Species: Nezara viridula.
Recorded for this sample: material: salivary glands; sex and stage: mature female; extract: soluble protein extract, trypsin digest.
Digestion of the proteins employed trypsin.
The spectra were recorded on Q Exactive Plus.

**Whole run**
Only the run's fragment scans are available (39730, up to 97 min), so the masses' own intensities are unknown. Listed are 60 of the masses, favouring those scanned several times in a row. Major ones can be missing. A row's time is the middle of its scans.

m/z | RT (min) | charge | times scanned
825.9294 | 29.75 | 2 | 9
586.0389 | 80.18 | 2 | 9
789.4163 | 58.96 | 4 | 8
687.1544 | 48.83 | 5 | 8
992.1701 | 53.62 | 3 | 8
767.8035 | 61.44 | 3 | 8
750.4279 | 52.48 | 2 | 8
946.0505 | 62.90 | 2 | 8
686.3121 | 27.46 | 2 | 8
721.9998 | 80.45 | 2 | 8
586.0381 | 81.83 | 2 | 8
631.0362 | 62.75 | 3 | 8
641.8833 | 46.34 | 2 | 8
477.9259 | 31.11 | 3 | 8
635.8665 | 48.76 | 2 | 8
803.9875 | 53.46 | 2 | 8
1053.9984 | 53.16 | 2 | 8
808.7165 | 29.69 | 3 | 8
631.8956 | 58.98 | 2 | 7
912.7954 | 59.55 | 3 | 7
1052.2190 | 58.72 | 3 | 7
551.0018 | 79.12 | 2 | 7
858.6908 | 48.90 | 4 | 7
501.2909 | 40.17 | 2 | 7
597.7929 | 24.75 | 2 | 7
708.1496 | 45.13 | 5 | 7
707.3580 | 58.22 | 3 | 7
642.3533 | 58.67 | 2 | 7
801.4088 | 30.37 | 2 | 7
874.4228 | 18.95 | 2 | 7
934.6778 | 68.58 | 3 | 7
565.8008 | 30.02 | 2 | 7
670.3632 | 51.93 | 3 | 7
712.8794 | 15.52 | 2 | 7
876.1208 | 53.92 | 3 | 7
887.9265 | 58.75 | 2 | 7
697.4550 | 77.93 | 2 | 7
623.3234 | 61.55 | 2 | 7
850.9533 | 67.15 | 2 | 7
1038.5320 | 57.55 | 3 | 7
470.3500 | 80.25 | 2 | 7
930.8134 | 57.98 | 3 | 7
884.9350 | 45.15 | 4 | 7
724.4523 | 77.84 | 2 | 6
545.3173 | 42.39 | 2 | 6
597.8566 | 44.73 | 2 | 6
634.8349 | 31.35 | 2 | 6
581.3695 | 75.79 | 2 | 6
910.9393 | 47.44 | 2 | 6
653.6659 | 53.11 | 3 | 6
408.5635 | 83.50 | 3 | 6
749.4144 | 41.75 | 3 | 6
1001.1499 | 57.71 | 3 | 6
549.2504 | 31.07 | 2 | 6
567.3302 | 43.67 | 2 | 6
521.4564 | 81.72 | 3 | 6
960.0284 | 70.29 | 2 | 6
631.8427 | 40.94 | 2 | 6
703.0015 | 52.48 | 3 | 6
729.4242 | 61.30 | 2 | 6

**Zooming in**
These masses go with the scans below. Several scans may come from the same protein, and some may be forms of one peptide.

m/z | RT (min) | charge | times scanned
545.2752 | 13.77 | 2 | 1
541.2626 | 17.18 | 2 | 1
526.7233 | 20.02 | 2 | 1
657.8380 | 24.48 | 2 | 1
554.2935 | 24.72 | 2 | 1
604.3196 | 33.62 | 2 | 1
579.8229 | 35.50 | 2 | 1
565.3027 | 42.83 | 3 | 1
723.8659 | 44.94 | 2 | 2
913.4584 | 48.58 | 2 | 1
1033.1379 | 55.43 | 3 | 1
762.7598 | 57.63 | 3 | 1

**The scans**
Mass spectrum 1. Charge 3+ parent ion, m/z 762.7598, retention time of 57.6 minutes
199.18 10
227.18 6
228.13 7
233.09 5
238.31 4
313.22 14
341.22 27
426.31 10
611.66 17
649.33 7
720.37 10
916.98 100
Best candidate: ILGGIPPLVNLLNHDAPDVYR (high, 90%)
From: Catenin delta-2 (NEZAVI_LOCUS3837, A0A9P0EDV9)
Labelled peaks:
mz,ion
199.18,a2+
227.18,b2+
228.13,internal NL
313.22,a4+
341.22,b4+
649.33,y5+
720.37,y6+
916.98,y16++

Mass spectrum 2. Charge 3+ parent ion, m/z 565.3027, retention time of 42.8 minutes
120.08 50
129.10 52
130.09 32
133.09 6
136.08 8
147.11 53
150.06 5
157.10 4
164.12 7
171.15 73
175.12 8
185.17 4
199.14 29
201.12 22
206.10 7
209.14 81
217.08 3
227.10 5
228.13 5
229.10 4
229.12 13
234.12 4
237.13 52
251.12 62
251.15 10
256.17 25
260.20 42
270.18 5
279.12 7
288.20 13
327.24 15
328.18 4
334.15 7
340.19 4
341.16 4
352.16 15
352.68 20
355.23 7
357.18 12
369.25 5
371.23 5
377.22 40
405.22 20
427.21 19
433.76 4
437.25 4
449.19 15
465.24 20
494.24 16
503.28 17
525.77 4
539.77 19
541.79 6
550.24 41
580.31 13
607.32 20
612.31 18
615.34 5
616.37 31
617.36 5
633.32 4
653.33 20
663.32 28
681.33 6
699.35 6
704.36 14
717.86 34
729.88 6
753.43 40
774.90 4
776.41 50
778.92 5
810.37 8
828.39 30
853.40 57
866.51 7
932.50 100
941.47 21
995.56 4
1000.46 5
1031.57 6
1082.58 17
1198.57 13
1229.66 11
Best candidate: HVDLFSEIHLNELK (very high, 99%)
From: Protein bicaudal D (NEZAVI_LOCUS3590, A0A9P0E725)
Labelled peaks:
mz,ion
120.08,imm(F)
129.10,y1-H2O+
130.09,y1-NH3+
147.11,y1+
201.12,internal DL-CO
209.14,a2+
228.13,internal LN
229.12,internal DL
237.13,b2+
251.15,internal IH
260.20,y2+
328.18,internal VDL
334.15,b3-H2O+
352.16,b3+
357.18,internal LNE
371.23,y3-H2O+
377.22,y6++
433.76,y7++
437.25,a4+
465.24,b4+
494.24,internal HLNE
503.28,y4+
539.77,b9++
541.79,y9++
612.31,b5+
615.34,y10++
616.37,y5+
653.33,b11++
681.33,b6-H2O+
699.35,b6+
717.86,b12++
753.43,y6+
778.92,y13++
810.37,b7-H2O+
828.39,b7+
866.51,y7+
941.47,b8+
995.56,y8+
1082.58,y9+
1229.66,y10+
Apparently also in the isolation window: VVGVLLGC[Carbamidomethyl]WK, 2+, precursor 565.82. Ions: b2+ 199.14, b3+ 256.17, b4+ 355.23, y4+ 550.24, y5+ 663.32, y6+ 776.41, y8+ 932.50, y9+ 1031.57

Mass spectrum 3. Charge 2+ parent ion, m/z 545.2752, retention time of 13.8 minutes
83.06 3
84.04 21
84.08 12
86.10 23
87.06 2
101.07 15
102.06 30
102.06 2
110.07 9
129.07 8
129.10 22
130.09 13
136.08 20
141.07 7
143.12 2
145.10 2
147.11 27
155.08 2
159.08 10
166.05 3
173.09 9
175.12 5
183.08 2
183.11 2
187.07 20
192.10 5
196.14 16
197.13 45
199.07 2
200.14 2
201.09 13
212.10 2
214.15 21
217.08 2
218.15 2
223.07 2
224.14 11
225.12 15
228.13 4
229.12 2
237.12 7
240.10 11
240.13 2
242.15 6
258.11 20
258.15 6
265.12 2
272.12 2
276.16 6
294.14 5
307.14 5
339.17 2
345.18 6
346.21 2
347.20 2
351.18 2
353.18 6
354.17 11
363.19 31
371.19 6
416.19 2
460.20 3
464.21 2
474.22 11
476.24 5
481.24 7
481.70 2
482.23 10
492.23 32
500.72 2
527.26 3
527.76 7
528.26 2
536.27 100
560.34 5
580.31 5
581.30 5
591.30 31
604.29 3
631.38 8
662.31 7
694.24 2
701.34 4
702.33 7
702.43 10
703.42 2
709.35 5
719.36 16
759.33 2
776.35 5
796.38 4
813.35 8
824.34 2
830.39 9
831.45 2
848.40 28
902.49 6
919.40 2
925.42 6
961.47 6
Best candidate: QLEQVESEK (very high, 99%)
From: Protein bicaudal D (NEZAVI_LOCUS3590, A0A9P0E725)
Labelled peaks:
mz,ion
84.04,imm(E-H2O)
84.08,imm(K-NH3)
86.10,imm(L/I)
101.07,a1+
102.06,imm(E)
129.10,y1-H2O+
130.09,y1-NH3+
147.11,y1+
199.07,internal ES-H2O
200.14,internal QV-CO
214.15,a2+
217.08,internal ES
224.14,b2-H2O+
225.12,b2-NH3+
228.13,internal QV
229.12,internal VE
242.15,b2+
258.15,y2-H2O+
276.16,y2+
345.18,y3-H2O+
351.18,y6-H2O++
353.18,b3-H2O+
354.17,b3-NH3+
363.19,y3+
371.19,b3+
416.19,y7-NH3++
474.22,y4-H2O+
481.24,y8++
482.23,b4-NH3+
492.23,y4+
536.27,precursor-H2O++
580.31,b5-H2O+
581.30,b5-NH3+
591.30,y5+
701.34,y6-H2O+
702.33,y6-NH3+
709.35,b6-H2O+
719.36,y6+
796.38,b7-H2O+
830.39,y7-H2O+
848.40,y7+
925.42,b8-H2O+
Apparently also in the isolation window: GEAEAATIQAK, 2+, precursor 544.78. Ions: b2+ 187.07, y2+ 218.15, b3+ 258.11, y3+ 346.21, y5+ 560.34, y6+ 631.38

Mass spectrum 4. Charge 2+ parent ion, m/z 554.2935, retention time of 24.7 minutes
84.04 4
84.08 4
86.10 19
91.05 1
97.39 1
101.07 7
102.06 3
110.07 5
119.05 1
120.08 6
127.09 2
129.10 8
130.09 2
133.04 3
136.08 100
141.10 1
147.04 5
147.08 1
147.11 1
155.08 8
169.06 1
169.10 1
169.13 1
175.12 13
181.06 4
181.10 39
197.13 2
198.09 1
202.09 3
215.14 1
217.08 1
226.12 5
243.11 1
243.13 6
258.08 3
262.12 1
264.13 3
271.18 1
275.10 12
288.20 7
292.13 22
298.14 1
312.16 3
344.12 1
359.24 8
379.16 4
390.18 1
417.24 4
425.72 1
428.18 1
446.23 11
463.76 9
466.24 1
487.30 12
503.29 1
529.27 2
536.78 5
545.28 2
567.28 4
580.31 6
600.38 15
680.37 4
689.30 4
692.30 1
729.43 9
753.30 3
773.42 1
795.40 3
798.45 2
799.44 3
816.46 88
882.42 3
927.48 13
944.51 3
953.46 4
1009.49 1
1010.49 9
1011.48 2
Best candidate: YQSELQALR (very high, 99%)
From: Protein bicaudal D (NEZAVI_LOCUS3590, A0A9P0E725)
Labelled peaks:
mz,ion
84.04,imm(E-H2O)
86.10,imm(L/I)
101.07,imm(Q)
102.06,imm(E)
136.08,imm(Y)
175.12,y1+
215.14,internal EL-CO
217.08,internal SE
243.13,internal EL
264.13,a2+
271.18,y2-NH3+
275.10,b2-NH3+
288.20,y2+
292.13,b2+
359.24,y3+
379.16,b3+
463.76,y8-H2O++
487.30,y4+
600.38,y5+
729.43,y6+
798.45,y7-H2O+
816.46,y7+
927.48,y8-NH3+
944.51,y8+

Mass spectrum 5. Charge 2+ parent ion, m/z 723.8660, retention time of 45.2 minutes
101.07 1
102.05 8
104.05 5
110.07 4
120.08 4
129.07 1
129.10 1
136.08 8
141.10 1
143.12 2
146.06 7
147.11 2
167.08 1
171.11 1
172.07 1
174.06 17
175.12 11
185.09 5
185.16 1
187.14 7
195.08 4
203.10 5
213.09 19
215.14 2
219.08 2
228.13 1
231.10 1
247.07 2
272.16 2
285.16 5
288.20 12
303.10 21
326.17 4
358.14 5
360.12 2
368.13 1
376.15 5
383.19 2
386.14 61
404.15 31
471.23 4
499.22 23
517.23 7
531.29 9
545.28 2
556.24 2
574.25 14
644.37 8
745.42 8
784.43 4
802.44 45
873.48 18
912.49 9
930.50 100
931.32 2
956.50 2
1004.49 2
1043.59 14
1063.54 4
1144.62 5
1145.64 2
Best candidate: [Acetyl]-METLGAGTINELR (very high, 99%)
From: Protein bicaudal D (NEZAVI_LOCUS3590, A0A9P0E725)
Labelled peaks:
mz,ion
101.07,internal GA-CO
102.05,imm(E)
104.05,imm(M)
129.07,internal GA
143.12,internal LG-CO
146.06,a1+
171.11,internal LG
174.06,b1+
175.12,y1+
187.14,internal TL-CO
203.10,internal ET-CO
213.09,internal ET-H2O
215.14,internal TL
228.13,internal IN
231.10,internal ET
272.16,internal TLG
288.20,y2+
303.10,b2+
376.15,a3+
386.14,b3-H2O+
404.15,b3+
499.22,b4-H2O+
517.23,b4+
531.29,y4+
556.24,b5-H2O+
574.25,b5+
644.37,y5+
745.42,y6+
784.43,y7-H2O+
802.44,y7+
873.48,y8+
912.49,y9-H2O+
930.50,y9+
1043.59,y10+

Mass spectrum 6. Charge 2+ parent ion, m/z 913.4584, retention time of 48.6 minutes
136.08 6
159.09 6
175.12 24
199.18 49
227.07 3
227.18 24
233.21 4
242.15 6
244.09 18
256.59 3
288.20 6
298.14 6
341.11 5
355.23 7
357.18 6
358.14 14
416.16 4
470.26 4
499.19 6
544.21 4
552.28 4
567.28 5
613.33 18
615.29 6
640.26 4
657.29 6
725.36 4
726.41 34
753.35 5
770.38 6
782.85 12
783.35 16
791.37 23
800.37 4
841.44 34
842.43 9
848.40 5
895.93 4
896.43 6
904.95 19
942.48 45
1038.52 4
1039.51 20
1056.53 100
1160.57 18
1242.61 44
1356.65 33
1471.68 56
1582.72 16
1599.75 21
Best candidate: unknown

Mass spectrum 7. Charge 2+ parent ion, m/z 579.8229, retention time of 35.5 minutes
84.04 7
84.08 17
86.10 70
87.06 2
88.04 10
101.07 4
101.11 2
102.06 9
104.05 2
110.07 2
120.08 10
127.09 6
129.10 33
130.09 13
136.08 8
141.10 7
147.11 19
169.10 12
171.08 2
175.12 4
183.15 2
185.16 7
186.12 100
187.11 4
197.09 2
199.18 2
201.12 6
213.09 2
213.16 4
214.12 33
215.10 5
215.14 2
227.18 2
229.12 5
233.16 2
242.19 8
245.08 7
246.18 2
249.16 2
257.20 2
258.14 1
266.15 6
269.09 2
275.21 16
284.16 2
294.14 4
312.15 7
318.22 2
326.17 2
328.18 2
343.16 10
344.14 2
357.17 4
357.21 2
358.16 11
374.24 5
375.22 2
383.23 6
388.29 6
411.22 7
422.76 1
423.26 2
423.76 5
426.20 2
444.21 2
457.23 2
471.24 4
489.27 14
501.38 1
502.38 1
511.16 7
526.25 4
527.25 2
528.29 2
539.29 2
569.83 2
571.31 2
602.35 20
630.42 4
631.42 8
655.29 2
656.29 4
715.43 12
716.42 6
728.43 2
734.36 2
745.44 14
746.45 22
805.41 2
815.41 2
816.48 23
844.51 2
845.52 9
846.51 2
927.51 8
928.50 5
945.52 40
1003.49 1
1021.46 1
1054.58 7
Best candidate: NVETILDQVK (very high, 99%)
From: Protein bicaudal D (NEZAVI_LOCUS3590, A0A9P0E725)
Labelled peaks:
mz,ion
84.04,imm(E-H2O)
84.08,imm(K-NH3)
86.10,imm(L/I)
87.06,a1+
88.04,imm(D)
101.07,imm(Q)
101.11,imm(K)
102.06,imm(E)
129.10,y1-H2O+
130.09,y1-NH3+
147.11,y1+
186.12,a2+
197.09,b2-NH3+
199.18,internal IL-CO
201.12,internal VE-CO
214.12,b2+
215.14,internal TI
227.18,internal IL
229.12,internal VE
246.18,y2+
343.16,b3+
357.17,internal LDQ
357.21,y3-NH3+
374.24,y3+
426.20,b4-H2O+
444.21,b4+
489.27,y4+
539.29,b5-H2O+
571.31,precursor-NH3++
602.35,y5+
715.43,y6+
816.48,y7+
927.51,y8-H2O+
928.50,y8-NH3+
945.52,y8+

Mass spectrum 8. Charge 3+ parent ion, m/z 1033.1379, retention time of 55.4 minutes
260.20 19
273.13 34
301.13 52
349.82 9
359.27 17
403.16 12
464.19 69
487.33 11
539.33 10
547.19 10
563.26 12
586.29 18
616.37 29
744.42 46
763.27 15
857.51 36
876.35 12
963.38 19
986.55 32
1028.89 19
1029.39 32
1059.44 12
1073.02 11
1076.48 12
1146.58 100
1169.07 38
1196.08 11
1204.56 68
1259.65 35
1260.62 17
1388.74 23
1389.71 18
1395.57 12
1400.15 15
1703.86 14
Best candidate: AGSGNC[Carbamidomethyl]TDLSLTSMGQEEIC[Carbamidomethyl]ELQEQVIK (very high, 99%)
From: Protein bicaudal D (NEZAVI_LOCUS3590, A0A9P0E725)
Labelled peaks:
mz,ion
260.20,y2+
359.27,y3+
487.33,y4+
547.19,b6+
616.37,y5+
744.42,y6+
763.27,b8+
857.51,y7+
876.35,b9+
963.38,b10+
986.55,y8+
1059.44,b11-NH3+
1076.48,b11+
1146.58,y9+
1259.65,y10+
1395.57,b14+

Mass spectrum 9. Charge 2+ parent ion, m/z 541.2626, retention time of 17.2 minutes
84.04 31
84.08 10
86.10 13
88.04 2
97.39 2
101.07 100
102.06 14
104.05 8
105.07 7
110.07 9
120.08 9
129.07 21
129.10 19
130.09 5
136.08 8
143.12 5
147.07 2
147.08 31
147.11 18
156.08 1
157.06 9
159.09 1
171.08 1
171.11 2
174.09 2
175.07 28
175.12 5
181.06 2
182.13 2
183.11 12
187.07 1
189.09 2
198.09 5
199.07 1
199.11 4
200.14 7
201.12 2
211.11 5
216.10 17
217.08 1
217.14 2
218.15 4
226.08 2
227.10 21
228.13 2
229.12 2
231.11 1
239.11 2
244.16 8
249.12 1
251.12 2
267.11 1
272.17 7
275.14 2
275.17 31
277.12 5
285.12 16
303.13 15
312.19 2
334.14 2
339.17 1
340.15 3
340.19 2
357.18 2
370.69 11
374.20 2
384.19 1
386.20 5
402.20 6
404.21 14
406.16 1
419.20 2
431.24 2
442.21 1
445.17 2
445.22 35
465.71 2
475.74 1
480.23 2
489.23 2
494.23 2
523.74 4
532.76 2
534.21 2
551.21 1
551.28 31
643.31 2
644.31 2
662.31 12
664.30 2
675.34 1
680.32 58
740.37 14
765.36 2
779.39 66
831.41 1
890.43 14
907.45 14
Best candidate: SSQVEFEGAK (very high, 99%)
From: Protein bicaudal D (NEZAVI_LOCUS3590, A0A9P0E725)
Labelled peaks:
mz,ion
84.04,imm(E-H2O)
84.08,imm(K-NH3)
101.07,imm(Q)
102.06,imm(E)
120.08,imm(F)
129.07,internal GA
129.10,y1-H2O+
130.09,y1-NH3+
147.08,a2+
147.11,y1+
157.06,b2-H2O+
175.07,b2+
187.07,internal EG
198.09,internal SQ-H2O
200.14,y2-H2O+
201.12,y2-NH3+
211.11,internal VE-H2O
216.10,internal SQ
218.15,y2+
228.13,internal QV
229.12,internal VE
249.12,internal EF-CO
275.17,y3+
277.12,internal EF
285.12,b3-H2O+
303.13,b3+
334.14,internal FEG
339.17,internal QVE-H2O
357.18,internal QVE
374.20,a4+
384.19,b4-H2O+
386.20,y4-H2O+
402.20,b4+
404.21,y4+
445.22,y8-H2O++
489.23,y9-NH3++
551.28,y5+
662.31,y6-H2O+
680.32,y6+
779.39,y7+
890.43,y8-NH3+
907.45,y8+

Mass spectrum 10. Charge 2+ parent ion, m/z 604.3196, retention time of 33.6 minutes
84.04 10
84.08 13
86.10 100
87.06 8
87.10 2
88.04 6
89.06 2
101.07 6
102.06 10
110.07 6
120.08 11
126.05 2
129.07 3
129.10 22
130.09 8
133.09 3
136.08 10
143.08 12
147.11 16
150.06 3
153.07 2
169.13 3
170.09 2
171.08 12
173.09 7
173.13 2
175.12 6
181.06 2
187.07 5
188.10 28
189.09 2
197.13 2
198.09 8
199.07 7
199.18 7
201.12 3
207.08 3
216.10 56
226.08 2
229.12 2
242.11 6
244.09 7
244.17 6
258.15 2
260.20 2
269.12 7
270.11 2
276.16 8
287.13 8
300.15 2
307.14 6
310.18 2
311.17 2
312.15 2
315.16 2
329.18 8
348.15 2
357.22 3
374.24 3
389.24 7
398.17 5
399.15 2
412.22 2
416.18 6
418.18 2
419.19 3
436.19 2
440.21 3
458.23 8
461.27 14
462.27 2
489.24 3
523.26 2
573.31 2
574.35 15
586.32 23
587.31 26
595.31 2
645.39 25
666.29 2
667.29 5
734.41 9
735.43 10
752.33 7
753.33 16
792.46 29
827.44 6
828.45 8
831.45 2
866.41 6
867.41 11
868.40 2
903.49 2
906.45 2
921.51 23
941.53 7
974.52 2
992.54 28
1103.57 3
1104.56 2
Best candidate: NTAEFALSNLK (very high, 99%)
From: Protein bicaudal D (NEZAVI_LOCUS3590, A0A9P0E725)
Labelled peaks:
mz,ion
84.04,imm(E-H2O)
84.08,imm(K-NH3)
86.10,imm(L/I)
87.06,a1+
102.06,imm(E)
120.08,imm(F)
129.10,y1-H2O+
130.09,y1-NH3+
147.11,y1+
173.09,internal TA
173.13,internal LS-CO
188.10,a2+
198.09,b2-H2O+
199.07,b2-NH3+
201.12,internal LS
216.10,b2+
260.20,y2+
269.12,b3-H2O+
270.11,b3-NH3+
287.13,b3+
315.16,internal LSN
348.15,internal AEF
357.22,y3-NH3+
374.24,y3+
398.17,b4-H2O+
399.15,b4-NH3+
416.18,b4+
461.27,y4+
574.35,y5+
645.39,y6+
792.46,y7+
903.49,y8-H2O+
921.51,y8+
974.52,y9-H2O+
992.54,y9+

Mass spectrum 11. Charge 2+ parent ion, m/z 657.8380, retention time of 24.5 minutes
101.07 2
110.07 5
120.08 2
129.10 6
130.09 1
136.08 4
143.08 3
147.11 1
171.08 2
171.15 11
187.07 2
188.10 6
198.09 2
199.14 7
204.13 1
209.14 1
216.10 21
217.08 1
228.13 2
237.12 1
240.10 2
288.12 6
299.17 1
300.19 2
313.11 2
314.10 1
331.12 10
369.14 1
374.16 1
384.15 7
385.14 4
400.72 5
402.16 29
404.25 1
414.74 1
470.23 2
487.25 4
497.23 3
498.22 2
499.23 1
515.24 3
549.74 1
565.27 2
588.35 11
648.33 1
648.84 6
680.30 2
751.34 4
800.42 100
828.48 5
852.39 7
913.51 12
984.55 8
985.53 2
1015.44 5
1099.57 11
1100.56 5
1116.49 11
Best candidate: NTDALPDAAAVTR (high, 90%)
From: Protein bicaudal D (NEZAVI_LOCUS3590, A0A9P0E725)
Labelled peaks:
mz,ion
143.08,internal AA
187.07,internal DA
188.10,a2+
198.09,b2-H2O+
216.10,b2+
217.08,internal TD
288.12,internal TDA
313.11,b3-H2O+
314.10,b3-NH3+
331.12,b3+
374.16,a4+
384.15,b4-H2O+
385.14,b4-NH3+
400.72,y8++
402.16,b4+
487.25,a5+
497.23,b5-H2O+
498.22,b5-NH3+
515.24,b5+
588.35,y6+
800.42,y8+
913.51,y9+
984.55,y10+
1099.57,y11+
Apparently also in the isolation window: VVTYTADEGGFR, 2+, precursor 657.82. Ions: b2+ 199.14, b3+ 300.19, y5+ 565.27, y6+ 680.30, y7+ 751.34, y8+ 852.39, y9+ 1015.44, y10+ 1116.49

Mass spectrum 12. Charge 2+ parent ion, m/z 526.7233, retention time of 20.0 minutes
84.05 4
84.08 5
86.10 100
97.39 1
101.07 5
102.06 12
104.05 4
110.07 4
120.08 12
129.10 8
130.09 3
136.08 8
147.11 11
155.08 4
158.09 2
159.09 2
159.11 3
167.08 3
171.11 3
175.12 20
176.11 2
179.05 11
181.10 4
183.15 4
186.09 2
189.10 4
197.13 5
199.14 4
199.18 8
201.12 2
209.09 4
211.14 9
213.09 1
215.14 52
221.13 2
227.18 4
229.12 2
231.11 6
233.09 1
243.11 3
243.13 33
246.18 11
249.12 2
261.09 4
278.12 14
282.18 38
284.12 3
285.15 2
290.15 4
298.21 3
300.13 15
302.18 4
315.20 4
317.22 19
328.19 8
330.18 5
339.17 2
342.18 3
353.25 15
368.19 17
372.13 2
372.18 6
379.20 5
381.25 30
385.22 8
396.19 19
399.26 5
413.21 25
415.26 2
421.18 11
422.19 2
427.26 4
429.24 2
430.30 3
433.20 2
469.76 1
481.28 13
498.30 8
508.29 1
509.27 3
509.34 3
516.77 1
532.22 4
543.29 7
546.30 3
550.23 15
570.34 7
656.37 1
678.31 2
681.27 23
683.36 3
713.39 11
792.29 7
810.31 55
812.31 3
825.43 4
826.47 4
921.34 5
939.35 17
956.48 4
Best candidate: LEEMEMDR (very high, 99%)
From: Protein bicaudal D (NEZAVI_LOCUS3590, A0A9P0E725)
Labelled peaks:
mz,ion
84.05,imm(E-H2O)
86.10,imm(L/I)
102.06,imm(E)
104.05,imm(M)
158.09,y1-NH3+
175.12,y1+
215.14,a2+
233.09,internal EM-CO
243.13,b2+
261.09,internal EM
290.15,y2+
372.18,b3+
421.18,y3+
532.22,y4-H2O+
550.23,y4+
681.27,y5+
792.29,y6-H2O+
810.31,y6+
921.34,y7-H2O+
939.35,y7+

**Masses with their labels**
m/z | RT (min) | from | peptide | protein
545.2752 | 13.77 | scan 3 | QLEQVESEK | Protein bicaudal D (A0A9P0E725)
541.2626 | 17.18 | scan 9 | SSQVEFEGAK | Protein bicaudal D (A0A9P0E725)
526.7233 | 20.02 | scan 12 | LEEMEMDR | Protein bicaudal D (A0A9P0E725)
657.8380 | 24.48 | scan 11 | NTDALPDAAAVTR | Protein bicaudal D (A0A9P0E725)
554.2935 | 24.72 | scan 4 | YQSELQALR | Protein bicaudal D (A0A9P0E725)
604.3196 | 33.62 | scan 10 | NTAEFALSNLK | Protein bicaudal D (A0A9P0E725)
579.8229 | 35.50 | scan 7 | NVETILDQVK | Protein bicaudal D (A0A9P0E725)
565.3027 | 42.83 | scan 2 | HVDLFSEIHLNELK | Protein bicaudal D (A0A9P0E725)
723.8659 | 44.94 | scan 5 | [Acetyl]-METLGAGTINELR | Protein bicaudal D (A0A9P0E725)
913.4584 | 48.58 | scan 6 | unlabelled | -
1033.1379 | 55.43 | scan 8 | AGSGNC[Carbamidomethyl]TDLSLTSMGQEEIC[Carbamidomethyl]ELQEQVIK | Protein bicaudal D (A0A9P0E725)
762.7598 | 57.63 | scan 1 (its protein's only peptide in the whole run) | ILGGIPPLVNLLNHDAPDVYR | Catenin delta-2 (A0A9P0EDV9) (rests on one peptide)

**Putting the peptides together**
- Scans 2, 3, 4, 5, 7, 8, 9, 10, 11 and 12: 10 peptides of Protein bicaudal D (NEZAVI_LOCUS3590, A0A9P0E725). These scans cover residues 1-13, 190-199, 307-320, 325-333, 350-358, 518-540, 555-582, 606-616 and 700-707 of its 739 residues.